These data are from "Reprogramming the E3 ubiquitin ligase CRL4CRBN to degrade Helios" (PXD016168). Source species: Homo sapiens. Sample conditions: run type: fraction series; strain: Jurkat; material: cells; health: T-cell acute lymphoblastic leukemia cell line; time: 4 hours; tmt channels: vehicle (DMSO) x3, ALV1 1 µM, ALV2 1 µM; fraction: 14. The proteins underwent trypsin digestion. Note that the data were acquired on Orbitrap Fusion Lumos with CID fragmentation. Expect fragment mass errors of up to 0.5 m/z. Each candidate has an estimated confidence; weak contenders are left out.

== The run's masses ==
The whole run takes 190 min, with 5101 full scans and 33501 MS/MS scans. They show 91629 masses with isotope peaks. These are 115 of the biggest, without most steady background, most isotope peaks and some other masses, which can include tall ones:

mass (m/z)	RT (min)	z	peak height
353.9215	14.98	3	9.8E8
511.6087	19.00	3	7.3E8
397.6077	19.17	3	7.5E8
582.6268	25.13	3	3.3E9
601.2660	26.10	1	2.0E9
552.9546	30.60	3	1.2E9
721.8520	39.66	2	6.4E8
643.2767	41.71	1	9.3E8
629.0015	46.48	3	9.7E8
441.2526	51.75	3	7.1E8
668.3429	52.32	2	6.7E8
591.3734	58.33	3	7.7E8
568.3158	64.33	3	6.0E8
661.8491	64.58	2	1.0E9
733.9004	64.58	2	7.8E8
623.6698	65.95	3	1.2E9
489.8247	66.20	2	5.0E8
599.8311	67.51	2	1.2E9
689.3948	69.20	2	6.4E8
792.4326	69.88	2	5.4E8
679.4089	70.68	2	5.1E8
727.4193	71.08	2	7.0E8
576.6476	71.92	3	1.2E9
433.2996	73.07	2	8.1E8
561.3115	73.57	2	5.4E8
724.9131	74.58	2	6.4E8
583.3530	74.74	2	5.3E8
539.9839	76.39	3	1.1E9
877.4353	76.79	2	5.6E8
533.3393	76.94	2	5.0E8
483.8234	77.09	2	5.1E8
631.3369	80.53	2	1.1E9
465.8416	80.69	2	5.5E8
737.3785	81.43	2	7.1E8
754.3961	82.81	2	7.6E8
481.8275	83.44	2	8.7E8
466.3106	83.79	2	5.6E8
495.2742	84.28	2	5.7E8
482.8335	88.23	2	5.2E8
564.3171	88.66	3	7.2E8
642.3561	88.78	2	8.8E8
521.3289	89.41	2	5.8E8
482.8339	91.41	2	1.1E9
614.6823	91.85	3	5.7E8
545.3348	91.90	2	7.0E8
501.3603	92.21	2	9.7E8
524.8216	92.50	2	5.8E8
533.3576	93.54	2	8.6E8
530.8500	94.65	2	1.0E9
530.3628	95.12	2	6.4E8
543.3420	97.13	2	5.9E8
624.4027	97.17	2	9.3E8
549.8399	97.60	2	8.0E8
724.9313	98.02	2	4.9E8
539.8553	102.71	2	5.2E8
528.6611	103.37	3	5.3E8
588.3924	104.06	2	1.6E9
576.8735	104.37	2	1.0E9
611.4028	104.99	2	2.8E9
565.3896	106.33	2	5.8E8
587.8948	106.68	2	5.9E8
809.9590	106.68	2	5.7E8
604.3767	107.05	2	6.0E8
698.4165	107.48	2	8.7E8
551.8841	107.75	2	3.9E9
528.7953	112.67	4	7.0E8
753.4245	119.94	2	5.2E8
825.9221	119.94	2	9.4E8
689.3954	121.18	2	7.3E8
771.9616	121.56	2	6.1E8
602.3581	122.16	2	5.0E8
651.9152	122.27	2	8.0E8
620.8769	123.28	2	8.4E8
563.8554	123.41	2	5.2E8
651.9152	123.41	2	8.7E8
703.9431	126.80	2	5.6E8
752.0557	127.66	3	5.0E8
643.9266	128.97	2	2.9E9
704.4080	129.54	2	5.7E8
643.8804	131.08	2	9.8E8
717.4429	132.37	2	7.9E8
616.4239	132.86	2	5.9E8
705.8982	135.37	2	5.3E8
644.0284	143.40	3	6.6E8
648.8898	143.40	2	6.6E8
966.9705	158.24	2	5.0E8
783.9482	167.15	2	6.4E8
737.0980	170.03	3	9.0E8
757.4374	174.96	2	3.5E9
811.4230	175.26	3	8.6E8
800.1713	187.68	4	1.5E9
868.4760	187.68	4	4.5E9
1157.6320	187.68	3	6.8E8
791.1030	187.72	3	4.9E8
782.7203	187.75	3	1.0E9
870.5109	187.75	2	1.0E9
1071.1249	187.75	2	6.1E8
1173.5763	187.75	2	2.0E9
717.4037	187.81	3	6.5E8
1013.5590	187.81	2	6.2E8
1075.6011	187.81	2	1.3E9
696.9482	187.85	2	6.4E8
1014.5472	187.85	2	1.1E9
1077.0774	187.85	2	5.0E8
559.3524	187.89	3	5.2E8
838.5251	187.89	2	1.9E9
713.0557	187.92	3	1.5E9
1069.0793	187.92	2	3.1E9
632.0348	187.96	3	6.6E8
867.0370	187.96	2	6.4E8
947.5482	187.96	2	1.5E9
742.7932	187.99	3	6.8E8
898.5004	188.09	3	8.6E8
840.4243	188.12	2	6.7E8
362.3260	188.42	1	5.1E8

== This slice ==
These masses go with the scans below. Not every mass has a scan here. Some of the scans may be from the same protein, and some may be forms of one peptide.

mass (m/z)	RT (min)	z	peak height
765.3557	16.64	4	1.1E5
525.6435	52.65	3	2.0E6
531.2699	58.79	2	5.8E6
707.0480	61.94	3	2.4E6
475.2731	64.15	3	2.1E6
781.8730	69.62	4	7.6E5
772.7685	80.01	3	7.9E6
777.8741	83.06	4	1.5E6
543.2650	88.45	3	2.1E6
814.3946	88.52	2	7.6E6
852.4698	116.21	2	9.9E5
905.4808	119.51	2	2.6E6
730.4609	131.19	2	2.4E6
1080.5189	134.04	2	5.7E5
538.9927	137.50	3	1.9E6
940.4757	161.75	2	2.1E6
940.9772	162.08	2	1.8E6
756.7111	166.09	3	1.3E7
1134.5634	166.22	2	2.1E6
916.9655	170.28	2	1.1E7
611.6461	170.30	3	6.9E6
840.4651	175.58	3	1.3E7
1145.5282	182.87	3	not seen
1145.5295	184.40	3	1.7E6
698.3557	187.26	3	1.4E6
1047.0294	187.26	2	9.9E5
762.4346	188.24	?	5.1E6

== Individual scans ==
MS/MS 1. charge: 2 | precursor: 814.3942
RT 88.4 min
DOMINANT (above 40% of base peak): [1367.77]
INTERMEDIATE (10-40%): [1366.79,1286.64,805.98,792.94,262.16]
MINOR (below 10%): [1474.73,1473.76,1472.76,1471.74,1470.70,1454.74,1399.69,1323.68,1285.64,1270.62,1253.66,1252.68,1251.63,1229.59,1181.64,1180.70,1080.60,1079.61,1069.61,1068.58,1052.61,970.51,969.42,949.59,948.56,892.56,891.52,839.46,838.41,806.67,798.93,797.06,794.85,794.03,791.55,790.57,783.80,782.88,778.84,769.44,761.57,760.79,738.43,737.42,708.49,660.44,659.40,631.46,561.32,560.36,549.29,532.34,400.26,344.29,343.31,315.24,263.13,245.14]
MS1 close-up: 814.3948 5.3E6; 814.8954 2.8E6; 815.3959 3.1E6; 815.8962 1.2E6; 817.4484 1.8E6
Ion assignments: 262.16 = y2, 549.29 = y5, 737.42 = y7, 838.41 = y8, 969.42 = y9, 1285.64 = y12, 343.31 = b1, 400.26 = b2, 560.36 = b3, 659.40 = b4, 790.57 = b5, 891.52 = b6, 948.56 = b7, 1079.61 = b8, 1180.70 = b9, 1251.63 = b10, 1366.79 = b11, 315.24 = a1, 631.46 = a4, 561.32 = b3 isotope
Interpretation: [TMT6plex]-IGC[Carbamidomethyl]VMTGMTADSR - confident, 99%

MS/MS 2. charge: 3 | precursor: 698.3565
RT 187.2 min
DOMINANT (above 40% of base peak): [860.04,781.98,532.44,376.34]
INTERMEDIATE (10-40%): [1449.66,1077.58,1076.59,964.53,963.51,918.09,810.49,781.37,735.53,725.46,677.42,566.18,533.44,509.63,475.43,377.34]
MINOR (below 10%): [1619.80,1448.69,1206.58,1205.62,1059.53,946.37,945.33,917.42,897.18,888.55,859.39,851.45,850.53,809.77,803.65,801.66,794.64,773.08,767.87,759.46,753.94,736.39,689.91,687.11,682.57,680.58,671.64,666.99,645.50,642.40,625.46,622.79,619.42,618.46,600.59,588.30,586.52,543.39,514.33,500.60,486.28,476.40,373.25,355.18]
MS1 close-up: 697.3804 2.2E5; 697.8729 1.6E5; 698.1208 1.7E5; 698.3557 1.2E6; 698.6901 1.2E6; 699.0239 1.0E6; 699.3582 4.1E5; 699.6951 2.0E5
Ion assignments: 376.34 = y1, 475.43 = y2, 532.44 = y3, 645.50 = y4, 759.46 = y5, 888.55 = y6, 509.63 = y7++, 566.18 = y8++, 622.79 = y9++, 588.30 = b5, 735.53 = b6, 963.51 = b8, 1076.59 = b9, 1205.62 = b10, 1448.69 = b12, 781.37 = b13++, 859.39 = b15++, 850.53 = b7 or b15-H2O++, 377.34 = y1 isotope, 476.40 = y2 isotope, 533.44 = y3 isotope
Interpretation: LEDDDFDLIEENLGVK[TMT6plex] - confident, 99%

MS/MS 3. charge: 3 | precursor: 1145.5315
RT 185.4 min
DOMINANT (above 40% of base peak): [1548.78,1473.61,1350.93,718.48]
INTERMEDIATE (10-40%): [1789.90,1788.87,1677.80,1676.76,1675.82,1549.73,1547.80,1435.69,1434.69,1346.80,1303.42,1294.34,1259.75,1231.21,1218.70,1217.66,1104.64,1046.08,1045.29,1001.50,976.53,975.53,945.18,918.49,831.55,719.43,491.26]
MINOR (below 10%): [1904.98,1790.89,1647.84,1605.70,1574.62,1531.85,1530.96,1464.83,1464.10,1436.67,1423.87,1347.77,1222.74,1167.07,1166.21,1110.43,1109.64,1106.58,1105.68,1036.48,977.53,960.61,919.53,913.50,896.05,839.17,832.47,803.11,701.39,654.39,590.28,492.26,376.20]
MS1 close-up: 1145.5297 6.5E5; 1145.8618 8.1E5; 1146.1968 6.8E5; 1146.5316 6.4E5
Ion assignments: 376.20 = y3, 491.26 = y4, 590.28 = y5, 718.48 = y6, 831.55 = y7, 918.49 = y8, 975.53 = y9, 1104.64 = y10, 1217.66 = y11, 1346.80 = y12, 960.61 = b5, 1434.69 = b9, 1547.80 = b10, 803.11 = b11++, 1675.82 = b12, 1788.87 = b13, 1045.29 = b16++, 1109.64 = b17++, 1166.21 = b18++, 701.39 = y6-NH3, 1647.84 = a12, 492.26 = y4 isotope, 719.43 = y6 isotope, 832.47 = y7 isotope, 919.53 = y8 isotope, 976.53 = y9 isotope, 1105.68 = y10 isotope, 1218.70 = y11 isotope, 1347.77 = y12 isotope, 1676.76 = b12 isotope
Interpretation: [TMT6plex]-FYEQYDDDEIGALDNAELEGSIQVDSNR - confident, 99%

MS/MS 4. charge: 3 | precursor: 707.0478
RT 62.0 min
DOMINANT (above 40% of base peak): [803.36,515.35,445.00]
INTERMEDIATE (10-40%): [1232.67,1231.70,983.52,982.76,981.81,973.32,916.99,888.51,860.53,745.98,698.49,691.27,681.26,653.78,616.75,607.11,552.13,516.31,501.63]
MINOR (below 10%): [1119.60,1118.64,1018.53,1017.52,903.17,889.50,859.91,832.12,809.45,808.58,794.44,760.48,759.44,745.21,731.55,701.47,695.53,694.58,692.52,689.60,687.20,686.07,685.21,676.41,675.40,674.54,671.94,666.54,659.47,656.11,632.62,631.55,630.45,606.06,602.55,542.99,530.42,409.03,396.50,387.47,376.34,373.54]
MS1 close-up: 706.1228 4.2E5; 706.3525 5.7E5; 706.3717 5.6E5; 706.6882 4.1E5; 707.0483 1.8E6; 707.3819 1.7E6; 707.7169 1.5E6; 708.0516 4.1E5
Ion assignments: 515.35 = y5, 630.45 = y6, 759.44 = y7, 1017.52 = y9, 1118.64 = y10, 387.47 = b3++, 501.63 = b5++, 552.13 = b6++, 681.26 = b8++, 803.36 = b10++, 859.91 = b12++, 973.32 = b14++, 671.94 = b8-H2O++, 445.00 = y8++ or b4++, 616.75 = y11++ or b7++, 888.51 = b4 or y8, 1231.70 = b7 or y11, 516.31 = y5 isotope
Interpretation: [TMT6plex]-K[TMT6plex]GEDLTEEEDGGIIR - confident, 99%

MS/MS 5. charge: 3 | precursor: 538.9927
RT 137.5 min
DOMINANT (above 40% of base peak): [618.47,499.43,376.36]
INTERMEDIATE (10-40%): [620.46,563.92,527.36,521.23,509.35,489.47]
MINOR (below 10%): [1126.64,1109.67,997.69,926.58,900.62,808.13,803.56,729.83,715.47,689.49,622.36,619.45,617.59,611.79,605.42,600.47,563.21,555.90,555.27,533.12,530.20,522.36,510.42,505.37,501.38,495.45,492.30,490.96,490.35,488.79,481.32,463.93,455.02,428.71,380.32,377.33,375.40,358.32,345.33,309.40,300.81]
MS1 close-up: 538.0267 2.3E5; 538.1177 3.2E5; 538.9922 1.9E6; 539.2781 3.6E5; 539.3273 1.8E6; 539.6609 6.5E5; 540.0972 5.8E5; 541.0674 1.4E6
Ion assignments: 376.36 = y1, 489.47 = y2, 689.49 = y4, 345.33 = y4++, 803.56 = y5, 900.62 = y6, 377.33 = b1, 505.37 = b2, 715.47 = b4, 926.58 = b6, 463.93 = b6++, 1126.64 = b8, 563.92 = b8++, 499.43 = y7++ or b7++, 618.47 = y3 or b3, 490.35 = y2 isotope
Interpretation: [TMT6plex]-FQIPPNAELK[TMT6plex] - confident, 99%

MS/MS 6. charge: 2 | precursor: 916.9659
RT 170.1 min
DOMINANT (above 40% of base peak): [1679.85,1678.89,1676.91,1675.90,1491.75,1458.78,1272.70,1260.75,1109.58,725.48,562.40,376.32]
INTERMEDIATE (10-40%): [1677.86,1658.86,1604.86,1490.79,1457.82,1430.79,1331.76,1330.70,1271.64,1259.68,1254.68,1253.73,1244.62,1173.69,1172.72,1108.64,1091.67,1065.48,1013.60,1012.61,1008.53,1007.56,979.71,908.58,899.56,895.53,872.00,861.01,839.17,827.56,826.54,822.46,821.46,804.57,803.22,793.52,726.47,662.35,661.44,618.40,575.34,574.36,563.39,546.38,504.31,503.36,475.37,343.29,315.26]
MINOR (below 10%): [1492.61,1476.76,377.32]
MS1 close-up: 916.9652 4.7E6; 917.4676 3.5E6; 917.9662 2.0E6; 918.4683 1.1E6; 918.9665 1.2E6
Ion assignments: 376.32 = y1, 562.40 = y2, 725.48 = y3, 826.54 = y4, 1012.61 = y5, 1172.72 = y6, 1259.68 = y7, 1330.70 = y8, 1490.79 = y9, 343.29 = b1, 503.36 = b2, 574.36 = b3, 661.44 = b4, 821.46 = b5, 1007.56 = b6, 1108.64 = b7, 1271.64 = b8, 1457.82 = b9, 315.26 = a1, 475.37 = a2, 546.38 = a3, 377.32 = y1 isotope, 504.31 = b2 isotope, 563.39 = y2 isotope, 726.47 = y3 isotope
Interpretation: [TMT6plex]-LC[Carbamidomethyl]ASC[Carbamidomethyl]WTYWK[TMT6plex] - confident, 99%

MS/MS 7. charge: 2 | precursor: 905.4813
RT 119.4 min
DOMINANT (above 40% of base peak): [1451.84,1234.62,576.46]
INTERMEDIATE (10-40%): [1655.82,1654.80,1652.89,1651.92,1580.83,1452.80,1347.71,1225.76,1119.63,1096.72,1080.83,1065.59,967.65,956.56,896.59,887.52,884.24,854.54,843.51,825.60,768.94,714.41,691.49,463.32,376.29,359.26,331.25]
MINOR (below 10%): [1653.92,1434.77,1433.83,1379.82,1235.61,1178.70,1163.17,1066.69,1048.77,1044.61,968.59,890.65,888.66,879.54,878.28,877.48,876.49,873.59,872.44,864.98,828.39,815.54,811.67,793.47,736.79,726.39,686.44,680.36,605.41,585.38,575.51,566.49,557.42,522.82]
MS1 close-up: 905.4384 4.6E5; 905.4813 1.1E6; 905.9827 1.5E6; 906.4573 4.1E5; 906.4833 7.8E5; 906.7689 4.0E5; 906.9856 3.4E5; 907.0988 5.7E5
Ion assignments: 376.29 = y1, 463.32 = y2, 576.46 = y3, 691.49 = y4, 854.54 = y5, 967.65 = y6, 1096.72 = y7, 1225.76 = y8, 1451.84 = y10, 726.39 = y10++, 359.26 = b1, 585.38 = b3, 714.41 = b4, 843.51 = b5, 956.56 = b6, 1119.63 = b7, 1234.62 = b8, 1347.71 = b9, 1433.83 = y10-H2O, 825.60 = b5-H2O, 331.25 = a1, 557.42 = a3, 686.44 = a4, 815.54 = a5, 896.59 = prec-H2O++, 968.59 = y6 isotope, 1235.61 = b8 isotope, 1452.80 = y10 isotope
Interpretation: [TMT6plex]-EPEEELYDLSK[TMT6plex] - confident, 99%

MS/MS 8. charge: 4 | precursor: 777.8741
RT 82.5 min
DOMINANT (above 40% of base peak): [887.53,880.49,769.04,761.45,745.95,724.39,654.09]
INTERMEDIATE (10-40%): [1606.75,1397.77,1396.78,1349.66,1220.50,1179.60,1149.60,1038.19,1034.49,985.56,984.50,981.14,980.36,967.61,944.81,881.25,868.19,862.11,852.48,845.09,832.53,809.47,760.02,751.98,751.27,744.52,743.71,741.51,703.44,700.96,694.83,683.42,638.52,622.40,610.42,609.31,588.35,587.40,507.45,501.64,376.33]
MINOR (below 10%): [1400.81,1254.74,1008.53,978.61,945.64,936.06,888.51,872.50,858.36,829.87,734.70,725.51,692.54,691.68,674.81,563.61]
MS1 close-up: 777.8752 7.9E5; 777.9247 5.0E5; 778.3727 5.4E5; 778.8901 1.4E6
Ion assignments: 376.33 = y1, 507.45 = y2, 622.40 = y3, 880.49 = y5, 1008.53 = y6, 683.42 = y7++, 751.98 = y8++, 809.47 = y9++, 845.09 = y10++, 587.40 = y11+++, 944.81 = y12++, 654.09 = y13+++, 1038.19 = y14++, 692.54 = y14+++, 741.51 = y15+++, 609.31 = b3, 887.53 = b5, 1034.49 = b6, 1149.60 = b7, 1220.50 = b8, 1349.66 = b9, 1606.75 = b12, 872.50 = b13++, 1179.60 = b16++, 868.19 = b18+++, 936.06 = y12-H2O++, 888.51 = b5 isotope
Interpretation: [TMT6plex]-DTYYDFDAEAADHK[TMT6plex]QEEDMK[TMT6plex] - confident, 99%

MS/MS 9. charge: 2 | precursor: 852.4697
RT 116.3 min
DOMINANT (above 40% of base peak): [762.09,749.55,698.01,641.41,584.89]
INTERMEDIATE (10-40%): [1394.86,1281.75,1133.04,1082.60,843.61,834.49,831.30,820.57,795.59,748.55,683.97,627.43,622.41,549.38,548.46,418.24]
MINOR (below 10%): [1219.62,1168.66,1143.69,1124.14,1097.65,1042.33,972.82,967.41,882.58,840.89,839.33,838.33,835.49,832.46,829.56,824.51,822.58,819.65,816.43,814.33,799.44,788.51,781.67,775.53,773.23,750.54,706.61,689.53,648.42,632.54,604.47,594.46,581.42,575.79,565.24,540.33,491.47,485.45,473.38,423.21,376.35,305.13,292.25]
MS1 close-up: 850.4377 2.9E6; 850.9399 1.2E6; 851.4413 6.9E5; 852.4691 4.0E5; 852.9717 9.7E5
Ion assignments: 423.21 = y3, 822.58 = y7, 1082.60 = y9, 1219.62 = y10, 485.45 = b3, 622.41 = b4, 882.58 = b6, 1097.65 = b8, 1168.66 = b9, 584.89 = b9++, 1281.75 = b10, 641.41 = b10++, 1394.86 = b11, 698.01 = b11++, 762.09 = b12++, 292.25 = y2-H2O, 604.47 = b4-H2O, 594.46 = a4, 843.61 = prec-H2O++
Interpretation: [TMT6plex]-AIAHPYSQALIQY - confident, 99%

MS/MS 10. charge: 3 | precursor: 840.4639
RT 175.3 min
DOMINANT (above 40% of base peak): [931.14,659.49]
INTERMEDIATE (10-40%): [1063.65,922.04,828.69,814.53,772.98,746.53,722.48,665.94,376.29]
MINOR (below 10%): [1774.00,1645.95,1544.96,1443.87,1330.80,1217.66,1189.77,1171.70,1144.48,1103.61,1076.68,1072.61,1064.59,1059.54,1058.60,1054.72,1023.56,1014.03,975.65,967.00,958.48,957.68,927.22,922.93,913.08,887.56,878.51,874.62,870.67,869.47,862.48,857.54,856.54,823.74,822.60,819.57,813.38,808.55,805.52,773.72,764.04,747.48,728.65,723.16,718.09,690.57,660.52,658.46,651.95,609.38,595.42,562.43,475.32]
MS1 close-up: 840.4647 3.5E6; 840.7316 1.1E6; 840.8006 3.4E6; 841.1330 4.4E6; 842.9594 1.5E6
Ion assignments: 376.29 = y1, 475.32 = y2, 562.43 = y3, 659.49 = y4, 746.53 = y5, 874.62 = y6, 1076.68 = y8, 1189.77 = y9, 747.48 = b4, 862.48 = b5, 1103.61 = b7, 1217.66 = b8, 609.38 = b8++, 1330.80 = b9, 665.94 = b9++, 1443.87 = b10, 722.48 = b10++, 1645.95 = b12, 1774.00 = b13, 931.14 = b14++, 728.65 = y5-H2O, 856.54 = y6-H2O, 814.53 = b12-H2O++, 922.04 = b14-H2O++, 1063.65 = b17-H2O++, 772.98 = y12++ or b11++, 660.52 = y4 isotope
Interpretation: [TMT6plex]-EQM[Oxidation]IDLQNLLTTQSPSVK[TMT6plex] - confident, 99%

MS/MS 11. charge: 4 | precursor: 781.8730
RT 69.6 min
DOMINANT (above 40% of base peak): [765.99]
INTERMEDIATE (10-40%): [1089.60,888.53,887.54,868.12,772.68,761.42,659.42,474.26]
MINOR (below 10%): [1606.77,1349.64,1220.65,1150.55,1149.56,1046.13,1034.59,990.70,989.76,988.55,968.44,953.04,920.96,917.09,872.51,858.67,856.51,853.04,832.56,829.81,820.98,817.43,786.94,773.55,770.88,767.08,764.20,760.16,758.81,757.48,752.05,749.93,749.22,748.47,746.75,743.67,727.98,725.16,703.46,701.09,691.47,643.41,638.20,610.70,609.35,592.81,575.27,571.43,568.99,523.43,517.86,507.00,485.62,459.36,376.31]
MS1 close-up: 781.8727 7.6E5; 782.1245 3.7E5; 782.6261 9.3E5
Compared with scan 8, this peptide measures about 16.00 Da heavier. Shared peaks include that scan's b6, b7, b8, b9, b12, b13++, b18+++ and y1. Moved by the same mass, divided by the ion's charge: that scan's y2 to 523.43, y3 to 638.20, y7++ to 691.47, y8++ to 760.16, y9++ to 817.43.
Ion assignments: 376.31 = y1, 523.43 = y2, 638.20 = y3, 691.47 = y7++, 760.16 = y8++, 817.43 = y9++, 853.04 = y10++, 953.04 = y12++, 988.55 = y13++, 659.42 = y13+++, 1046.13 = y14++, 609.35 = b3, 772.68 = b4, 887.54 = b5, 1034.59 = b6, 1149.56 = b7, 1220.65 = b8, 1349.64 = b9, 1606.77 = b12, 872.51 = b13++, 743.67 = b15+++, 868.12 = b18+++, 773.55 = b4 isotope, 1150.55 = b7 isotope
Interpretation: [TMT6plex]-DTYYDFDAEAADHK[TMT6plex]QEEDM[Oxidation]K[TMT6plex] - confident, 99%

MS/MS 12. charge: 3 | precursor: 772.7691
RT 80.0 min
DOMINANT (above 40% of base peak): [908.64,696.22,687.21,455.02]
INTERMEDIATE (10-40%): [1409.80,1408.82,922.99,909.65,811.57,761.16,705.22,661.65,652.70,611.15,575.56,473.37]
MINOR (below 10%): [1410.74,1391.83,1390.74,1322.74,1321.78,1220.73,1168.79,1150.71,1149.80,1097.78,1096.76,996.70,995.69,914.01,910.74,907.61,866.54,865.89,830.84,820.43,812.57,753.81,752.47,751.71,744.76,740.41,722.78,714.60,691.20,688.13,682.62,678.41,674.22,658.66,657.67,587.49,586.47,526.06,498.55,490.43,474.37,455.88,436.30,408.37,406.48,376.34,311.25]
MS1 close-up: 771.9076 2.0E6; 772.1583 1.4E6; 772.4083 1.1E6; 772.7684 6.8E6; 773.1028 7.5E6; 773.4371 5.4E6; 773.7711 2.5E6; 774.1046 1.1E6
Ion assignments: 376.34 = y1, 473.37 = y2, 586.47 = y3, 811.57 = y6, 908.64 = y7, 995.69 = y8, 498.55 = y8++, 1096.76 = y9, 740.41 = b5, 526.06 = b9++, 1220.73 = b11, 611.15 = b11++, 1321.78 = b12, 661.65 = b12++, 865.89 = b17++, 922.99 = b18++, 1391.83 = y13-NH3, 652.70 = b12-H2O++, 1390.74 = b13-H2O, 455.02 = b7++ or y7++, 575.56 = b10++ or y10-H2O++, 696.22 = y13-H2O++ or b13-H2O++, 705.22 = y13++ or b13++, 1408.82 = b13 or y13, 474.37 = y2 isotope, 587.49 = y3 isotope, 812.57 = y6 isotope, 909.65 = y7 isotope, 1097.78 = y9 isotope
Interpretation: [TMT6plex]-HGGVC[Carbamidomethyl]APAAVATSPPGAIPK[TMT6plex] - confident, 99%

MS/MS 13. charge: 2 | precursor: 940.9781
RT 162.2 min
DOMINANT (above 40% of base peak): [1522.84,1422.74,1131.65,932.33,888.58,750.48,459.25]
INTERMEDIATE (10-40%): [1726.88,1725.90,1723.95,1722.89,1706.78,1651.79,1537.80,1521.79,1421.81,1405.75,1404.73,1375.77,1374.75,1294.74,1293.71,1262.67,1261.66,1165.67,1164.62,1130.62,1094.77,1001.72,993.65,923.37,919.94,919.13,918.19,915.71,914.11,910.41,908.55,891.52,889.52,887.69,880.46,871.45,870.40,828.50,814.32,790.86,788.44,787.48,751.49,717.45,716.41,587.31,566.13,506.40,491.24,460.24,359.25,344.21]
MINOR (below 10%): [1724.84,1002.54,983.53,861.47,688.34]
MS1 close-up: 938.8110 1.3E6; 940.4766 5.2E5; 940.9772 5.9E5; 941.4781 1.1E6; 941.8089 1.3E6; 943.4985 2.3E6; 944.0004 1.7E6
Ion assignments: 359.25 = y3, 506.40 = y4, 750.48 = y6, 1164.62 = y10, 1293.71 = y11, 1421.81 = y12, 344.21 = b1, 459.25 = b2, 587.31 = b3, 716.41 = b4, 787.48 = b5, 888.58 = b6, 1001.72 = b7, 1130.62 = b8, 1261.66 = b9, 1374.75 = b10, 1521.79 = b11, 861.47 = y7-H2O, 1404.73 = y12-NH3, 870.40 = b6-H2O, 983.53 = b7-H2O, 688.34 = a4, 460.24 = b2 isotope, 717.45 = b4 isotope, 751.49 = y6 isotope, 788.44 = b5 isotope, 889.52 = b6 isotope
Interpretation: [TMT6plex]-NDQEATLEMLFPSR picked at isotope +1 - confident, 99%

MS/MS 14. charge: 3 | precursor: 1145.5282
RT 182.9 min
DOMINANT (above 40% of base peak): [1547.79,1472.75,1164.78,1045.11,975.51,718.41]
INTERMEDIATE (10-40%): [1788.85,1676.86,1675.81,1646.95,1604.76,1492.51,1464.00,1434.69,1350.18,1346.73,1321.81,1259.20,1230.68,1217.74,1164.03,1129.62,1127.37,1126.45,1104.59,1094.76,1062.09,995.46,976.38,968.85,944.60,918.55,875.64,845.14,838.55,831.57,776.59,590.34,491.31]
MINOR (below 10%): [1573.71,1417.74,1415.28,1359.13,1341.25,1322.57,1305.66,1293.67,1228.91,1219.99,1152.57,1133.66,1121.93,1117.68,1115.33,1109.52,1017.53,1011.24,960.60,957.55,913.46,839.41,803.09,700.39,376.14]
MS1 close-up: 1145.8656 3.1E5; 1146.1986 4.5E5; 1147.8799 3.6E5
The same precursor as scan 3, but 3 min earlier. Shared peaks include scan 3's y5, y6, y7, y8, y9, y10, y11 and y12.
Ion assignments: 376.14 = y3, 491.31 = y4, 590.34 = y5, 718.41 = y6, 831.57 = y7, 918.55 = y8, 975.51 = y9, 1104.59 = y10, 1217.74 = y11, 1346.73 = y12, 1417.74 = y13, 1646.95 = y15, 944.60 = y18++, 960.60 = b5, 1305.66 = b8, 1434.69 = b9, 1547.79 = b10, 1604.76 = b11, 803.09 = b11++, 1675.81 = b12, 838.55 = b12++, 1788.85 = b13, 1045.11 = b16++, 1109.52 = b17++, 1230.68 = b19++, 1259.20 = b20++, 1359.13 = b22++, 1472.75 = b24++, 1573.71 = b26++, 700.39 = y6-H2O, 957.55 = y9-H2O, 1293.67 = b21-H2O++, 1350.18 = b22-H2O++, 1464.00 = b24-H2O++, 976.38 = y9 isotope, 1676.86 = b12 isotope
Interpretation: [TMT6plex]-FYEQYDDDEIGALDNAELEGSIQVDSNR - confident, 99%

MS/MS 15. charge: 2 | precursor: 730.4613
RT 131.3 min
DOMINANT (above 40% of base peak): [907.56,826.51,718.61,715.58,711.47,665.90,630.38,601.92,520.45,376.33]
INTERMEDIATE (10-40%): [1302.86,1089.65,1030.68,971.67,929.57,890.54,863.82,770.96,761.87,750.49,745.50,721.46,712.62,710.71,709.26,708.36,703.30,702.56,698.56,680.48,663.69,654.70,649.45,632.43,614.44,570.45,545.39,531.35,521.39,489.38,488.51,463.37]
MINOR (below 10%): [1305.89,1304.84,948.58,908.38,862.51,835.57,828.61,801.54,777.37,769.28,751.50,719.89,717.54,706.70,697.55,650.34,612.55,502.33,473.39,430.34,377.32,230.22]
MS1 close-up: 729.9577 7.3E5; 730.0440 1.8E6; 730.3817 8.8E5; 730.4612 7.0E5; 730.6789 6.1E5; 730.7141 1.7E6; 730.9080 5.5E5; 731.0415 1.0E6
Ion assignments: 376.33 = y1, 489.38 = y2, 715.58 = y4, 828.61 = y5, 929.57 = y6, 1030.68 = y7, 430.34 = b2, 531.35 = b3, 632.43 = b4, 745.50 = b5, 971.67 = b7, 614.44 = b4-H2O, 717.54 = a5, 721.46 = prec-H2O++, 377.32 = y1 isotope
Interpretation: [TMT6plex]-SLTTIPELK[TMT6plex] - confident, 99%

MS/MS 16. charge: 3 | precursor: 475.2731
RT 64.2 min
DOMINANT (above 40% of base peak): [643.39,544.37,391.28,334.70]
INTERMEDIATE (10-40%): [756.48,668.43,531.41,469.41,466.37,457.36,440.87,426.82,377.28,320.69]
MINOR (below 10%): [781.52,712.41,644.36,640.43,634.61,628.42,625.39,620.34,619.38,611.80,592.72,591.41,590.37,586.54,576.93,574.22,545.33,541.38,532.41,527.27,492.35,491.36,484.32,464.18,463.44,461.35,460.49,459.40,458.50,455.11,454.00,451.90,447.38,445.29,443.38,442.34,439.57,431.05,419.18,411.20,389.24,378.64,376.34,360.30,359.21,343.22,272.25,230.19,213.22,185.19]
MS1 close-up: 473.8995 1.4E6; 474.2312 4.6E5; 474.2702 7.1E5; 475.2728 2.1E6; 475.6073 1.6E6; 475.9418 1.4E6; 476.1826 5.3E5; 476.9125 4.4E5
Ion assignments: 272.25 = y2, 343.22 = y3, 457.36 = y4, 544.37 = y5, 643.39 = y6, 756.48 = y7, 447.38 = y8++, 531.41 = b3, 668.43 = b4, 334.70 = b4++, 781.52 = b5, 391.28 = b5++, 440.87 = b6++, 484.32 = b7++, 541.38 = b8++, 576.93 = b9++, 469.41 = prec-H2O+++, 545.33 = y5 isotope, 644.36 = y6 isotope
Interpretation: [TMT6plex]-MLGHLVSNAPR - confident, 99%

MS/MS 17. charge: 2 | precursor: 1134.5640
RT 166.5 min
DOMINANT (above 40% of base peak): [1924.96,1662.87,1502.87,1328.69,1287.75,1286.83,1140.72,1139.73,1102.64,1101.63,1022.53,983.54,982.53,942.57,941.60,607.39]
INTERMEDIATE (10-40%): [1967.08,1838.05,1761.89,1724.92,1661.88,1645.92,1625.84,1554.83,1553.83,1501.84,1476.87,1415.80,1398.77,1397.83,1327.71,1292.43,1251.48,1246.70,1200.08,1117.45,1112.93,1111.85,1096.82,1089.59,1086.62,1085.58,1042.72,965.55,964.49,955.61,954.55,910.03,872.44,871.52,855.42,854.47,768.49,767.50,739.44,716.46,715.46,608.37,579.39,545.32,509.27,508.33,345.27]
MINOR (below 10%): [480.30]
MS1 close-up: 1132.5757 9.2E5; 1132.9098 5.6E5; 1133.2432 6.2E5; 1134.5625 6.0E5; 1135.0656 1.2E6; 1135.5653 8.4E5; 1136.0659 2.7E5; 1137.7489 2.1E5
Ion assignments: 545.32 = y5, 715.46 = y7, 941.60 = y9, 1042.72 = y10, 1139.73 = y11, 1286.83 = y12, 1501.84 = y14, 1661.88 = y15, 345.27 = b1, 508.33 = b2, 607.39 = b3, 767.50 = b4, 854.47 = b5, 982.53 = b6, 1327.71 = b9, 1553.83 = b11, 1397.83 = y13-NH3, 964.49 = b6-H2O, 480.30 = a2, 579.39 = a3, 739.44 = a4, 954.55 = a6, 1101.63 = a7, 509.27 = b2 isotope, 608.37 = b3 isotope, 716.46 = y7 isotope, 768.49 = b4 isotope, 855.42 = b5 isotope
Interpretation: [TMT6plex]-DYVC[Carbamidomethyl]SQFPTPEAVLEGAR - confident, 99%

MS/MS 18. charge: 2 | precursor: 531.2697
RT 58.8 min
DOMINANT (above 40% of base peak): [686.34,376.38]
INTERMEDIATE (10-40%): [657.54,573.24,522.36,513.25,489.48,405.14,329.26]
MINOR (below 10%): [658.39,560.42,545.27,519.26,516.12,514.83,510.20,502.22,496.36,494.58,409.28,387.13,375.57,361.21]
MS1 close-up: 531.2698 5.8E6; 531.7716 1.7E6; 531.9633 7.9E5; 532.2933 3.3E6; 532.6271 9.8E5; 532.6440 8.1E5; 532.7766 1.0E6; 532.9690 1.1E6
Ion assignments: none
Interpretation: unknown

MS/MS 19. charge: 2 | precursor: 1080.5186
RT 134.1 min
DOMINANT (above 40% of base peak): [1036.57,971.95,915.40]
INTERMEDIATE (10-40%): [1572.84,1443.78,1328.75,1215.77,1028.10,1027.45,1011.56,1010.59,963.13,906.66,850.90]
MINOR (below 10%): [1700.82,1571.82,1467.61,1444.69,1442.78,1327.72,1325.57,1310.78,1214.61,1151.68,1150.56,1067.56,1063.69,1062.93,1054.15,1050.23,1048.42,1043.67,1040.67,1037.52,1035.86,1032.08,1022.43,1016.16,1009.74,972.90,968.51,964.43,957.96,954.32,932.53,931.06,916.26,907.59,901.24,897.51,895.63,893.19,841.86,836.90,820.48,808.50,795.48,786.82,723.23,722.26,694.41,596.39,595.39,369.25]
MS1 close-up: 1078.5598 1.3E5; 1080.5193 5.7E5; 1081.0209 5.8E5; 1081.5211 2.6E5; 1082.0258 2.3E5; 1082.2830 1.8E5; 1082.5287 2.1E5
Ion assignments: 1150.56 = y10, 595.39 = b3, 694.41 = b4, 808.50 = b5, 895.63 = b6, 1010.59 = b7, 1067.56 = b8, 1214.61 = b9, 1327.72 = b10, 1442.78 = b11, 1571.82 = b12, 850.90 = b13++, 915.40 = b14++, 971.95 = b15++, 1310.78 = b10-NH3, 1151.68 = y10 isotope
Interpretation: [TMT6plex]-LHDVNSDGFLDEQELEA - confident, 99%

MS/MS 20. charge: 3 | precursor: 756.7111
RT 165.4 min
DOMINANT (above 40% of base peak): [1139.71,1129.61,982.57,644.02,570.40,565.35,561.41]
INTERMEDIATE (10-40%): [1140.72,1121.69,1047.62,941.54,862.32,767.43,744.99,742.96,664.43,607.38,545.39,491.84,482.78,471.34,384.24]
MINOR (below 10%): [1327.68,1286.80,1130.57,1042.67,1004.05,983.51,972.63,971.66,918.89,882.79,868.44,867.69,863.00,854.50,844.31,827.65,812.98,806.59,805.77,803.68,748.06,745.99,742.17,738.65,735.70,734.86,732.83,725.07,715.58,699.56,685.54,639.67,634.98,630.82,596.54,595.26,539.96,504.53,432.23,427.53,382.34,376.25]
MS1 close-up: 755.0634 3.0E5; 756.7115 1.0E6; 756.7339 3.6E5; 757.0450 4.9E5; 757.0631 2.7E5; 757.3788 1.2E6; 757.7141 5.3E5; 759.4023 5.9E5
Same neutral mass as scan 17, at another charge. Shared peaks include scan 17's b6, b9, y5, y7, y9, y10, y11 and y12.
Ion assignments: 432.23 = y4, 545.39 = y5, 715.58 = y7, 941.54 = y9, 471.34 = y9++, 1042.67 = y10, 1139.71 = y11, 570.40 = y11++, 1286.80 = y12, 644.02 = y12++, 607.38 = b3, 767.43 = b4, 384.24 = b4++, 854.50 = b5, 982.57 = b6, 491.84 = b6++, 1129.61 = b7, 565.35 = b7++, 1327.68 = b9, 664.43 = b9++, 812.98 = b12++, 862.32 = b13++, 1047.62 = b17++, 1121.69 = y11-H2O, 561.41 = y11-H2O++, 1130.57 = b7 isotope, 1140.72 = y11 isotope
Interpretation: [TMT6plex]-DYVC[Carbamidomethyl]SQFPTPEAVLEGAR - confident, 99%

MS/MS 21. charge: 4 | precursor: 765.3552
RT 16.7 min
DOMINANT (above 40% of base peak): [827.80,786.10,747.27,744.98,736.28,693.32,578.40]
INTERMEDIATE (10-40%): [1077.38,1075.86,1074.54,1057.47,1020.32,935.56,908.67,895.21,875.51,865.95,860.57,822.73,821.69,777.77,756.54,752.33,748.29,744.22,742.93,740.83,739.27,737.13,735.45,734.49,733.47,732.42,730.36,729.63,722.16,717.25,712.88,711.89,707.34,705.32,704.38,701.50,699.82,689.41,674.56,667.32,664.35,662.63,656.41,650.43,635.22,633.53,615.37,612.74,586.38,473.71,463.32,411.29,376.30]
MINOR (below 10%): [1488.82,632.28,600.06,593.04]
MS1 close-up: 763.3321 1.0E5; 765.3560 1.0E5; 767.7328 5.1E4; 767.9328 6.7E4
Ion assignments: 376.30 = y1, 463.32 = y2, 578.40 = y3, 707.34 = y4, 821.69 = y5, 411.29 = y5++, 908.67 = y6, 786.10 = y12++, 935.56 = y15++, 662.63 = y16+++, 705.32 = y17+++, 875.51 = b7, 1074.54 = b9, 1488.82 = b13, 744.98 = b13++, 1075.86 = b19++, 689.41 = y4-H2O, 732.42 = a6, 656.41 = b5-NH3 or y16-H2O+++, 1057.47 = y17++ or b9-NH3, 822.73 = y5 isotope
Interpretation: [TMT6plex]-TLN[Deamidated]GGSDAQDGNQPQHNGESNEDSK[TMT6plex] - likely, 75%; another sequence or form - unlikely, 25%

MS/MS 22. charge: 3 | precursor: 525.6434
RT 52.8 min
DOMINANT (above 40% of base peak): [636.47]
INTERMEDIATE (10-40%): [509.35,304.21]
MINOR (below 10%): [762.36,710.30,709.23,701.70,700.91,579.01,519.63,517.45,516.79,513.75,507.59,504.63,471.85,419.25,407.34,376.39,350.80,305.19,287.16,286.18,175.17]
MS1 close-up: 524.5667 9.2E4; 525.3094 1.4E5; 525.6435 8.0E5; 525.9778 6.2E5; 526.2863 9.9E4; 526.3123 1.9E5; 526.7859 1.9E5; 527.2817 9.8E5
Ion assignments: 175.17 = y1, 304.21 = y2, 419.25 = y3, 762.36 = y6, 407.34 = b3++, 471.85 = b4++, 579.01 = b6++, 636.47 = b7++, 700.91 = b8++
Interpretation: [TMT6plex]-K[TMT6plex]LIEVDDER - confident, 99%

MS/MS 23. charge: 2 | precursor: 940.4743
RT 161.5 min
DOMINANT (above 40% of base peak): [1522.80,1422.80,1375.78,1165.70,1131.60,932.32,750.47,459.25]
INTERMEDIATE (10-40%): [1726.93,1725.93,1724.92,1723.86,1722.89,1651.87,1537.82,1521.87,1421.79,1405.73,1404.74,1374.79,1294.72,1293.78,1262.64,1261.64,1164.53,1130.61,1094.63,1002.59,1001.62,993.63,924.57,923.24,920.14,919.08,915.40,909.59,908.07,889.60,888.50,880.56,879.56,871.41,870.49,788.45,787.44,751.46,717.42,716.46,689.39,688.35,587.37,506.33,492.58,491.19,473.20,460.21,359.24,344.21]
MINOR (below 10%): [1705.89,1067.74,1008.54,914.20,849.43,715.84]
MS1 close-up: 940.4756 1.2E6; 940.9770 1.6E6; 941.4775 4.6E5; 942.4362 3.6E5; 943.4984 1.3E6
Ion assignments: 359.24 = y3, 506.33 = y4, 750.47 = y6, 879.56 = y7, 1164.53 = y10, 1293.78 = y11, 1421.79 = y12, 344.21 = b1, 459.25 = b2, 587.37 = b3, 716.46 = b4, 787.44 = b5, 888.50 = b6, 1001.62 = b7, 1130.61 = b8, 1261.64 = b9, 1374.79 = b10, 1521.87 = b11, 1705.89 = b13, 1404.74 = y12-NH3, 870.49 = b6-H2O, 871.41 = b6-NH3, 688.35 = a4, 460.21 = b2 isotope, 889.60 = b6 isotope
Interpretation: [TMT6plex]-NDQEATLEMLFPSR - confident, 99%

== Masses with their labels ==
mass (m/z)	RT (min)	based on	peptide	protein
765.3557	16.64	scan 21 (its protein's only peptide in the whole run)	[TMT6plex]-TLN[Deamidated]GGSDAQDGNQPQHNGESNEDSK[TMT6plex] (uncertain)	PSIP1, if the peptide is right (rests on one peptide)
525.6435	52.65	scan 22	[TMT6plex]-K[TMT6plex]LIEVDDER	RPS6
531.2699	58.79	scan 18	unknown	-
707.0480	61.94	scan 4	[TMT6plex]-K[TMT6plex]GEDLTEEEDGGIIR	FKBP4
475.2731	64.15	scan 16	[TMT6plex]-MLGHLVSNAPR	MTOR
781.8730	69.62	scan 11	[TMT6plex]-DTYYDFDAEAADHK[TMT6plex]QEEDM[Oxidation]K[TMT6plex]	SUPT6H
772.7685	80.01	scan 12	[TMT6plex]-HGGVC[Carbamidomethyl]APAAVATSPPGAIPK[TMT6plex]	TACC3
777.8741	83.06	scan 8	[TMT6plex]-DTYYDFDAEAADHK[TMT6plex]QEEDMK[TMT6plex]	SUPT6H
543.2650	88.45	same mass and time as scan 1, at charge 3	[TMT6plex]-IGC[Carbamidomethyl]VMTGMTADSR	PSMA6
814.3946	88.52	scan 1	[TMT6plex]-IGC[Carbamidomethyl]VMTGMTADSR	PSMA6
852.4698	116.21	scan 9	[TMT6plex]-AIAHPYSQALIQY	SUPT6H
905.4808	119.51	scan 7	[TMT6plex]-EPEEELYDLSK[TMT6plex]	FERMT3
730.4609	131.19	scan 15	[TMT6plex]-SLTTIPELK[TMT6plex]	FERMT3
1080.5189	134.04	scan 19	[TMT6plex]-LHDVNSDGFLDEQELEA	NUCB2
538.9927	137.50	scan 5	[TMT6plex]-FQIPPNAELK[TMT6plex]	FKBP4
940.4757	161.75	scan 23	[TMT6plex]-NDQEATLEMLFPSR	MAP4K1
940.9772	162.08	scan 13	[TMT6plex]-NDQEATLEMLFPSR picked at isotope +1	MAP4K1
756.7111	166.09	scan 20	[TMT6plex]-DYVC[Carbamidomethyl]SQFPTPEAVLEGAR	SUPT6H
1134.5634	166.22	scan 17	[TMT6plex]-DYVC[Carbamidomethyl]SQFPTPEAVLEGAR	SUPT6H
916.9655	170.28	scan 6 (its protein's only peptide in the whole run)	[TMT6plex]-LC[Carbamidomethyl]ASC[Carbamidomethyl]WTYWK[TMT6plex]	MTA1 (rests on one peptide)
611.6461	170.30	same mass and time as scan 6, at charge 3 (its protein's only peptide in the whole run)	[TMT6plex]-LC[Carbamidomethyl]ASC[Carbamidomethyl]WTYWK[TMT6plex]	MTA1 (rests on one peptide)
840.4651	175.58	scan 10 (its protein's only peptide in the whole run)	[TMT6plex]-EQM[Oxidation]IDLQNLLTTQSPSVK[TMT6plex]	UTP14A (rests on one peptide)
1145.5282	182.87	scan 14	[TMT6plex]-FYEQYDDDEIGALDNAELEGSIQVDSNR	LTV1
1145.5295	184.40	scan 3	[TMT6plex]-FYEQYDDDEIGALDNAELEGSIQVDSNR	LTV1
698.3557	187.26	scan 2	LEDDDFDLIEENLGVK[TMT6plex]	SUPT6H
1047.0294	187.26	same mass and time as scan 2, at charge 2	LEDDDFDLIEENLGVK[TMT6plex]	SUPT6H
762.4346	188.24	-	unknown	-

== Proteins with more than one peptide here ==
- Scans 2, 8, 9, 11, 17 and 20: 4 peptides of Transcription elongation factor SPT6 (SUPT6H, Q7KZ85). These scans cover residues 96-111, 572-589, 976-988 and 1298-1317 of its 1726 residues.
- Scans 4 and 5: 2 peptides of Peptidyl-prolyl cis-trans isomerase FKBP4 (FKBP4, Q02790). These scans cover residues 138-152 and 235-244 of its 459 residues.
- Scans 7 and 15: 2 peptides of Fermitin family homolog 3 (FERMT3, Q86UX7). These scans cover residues 156-166 and 345-353 of its 667 residues.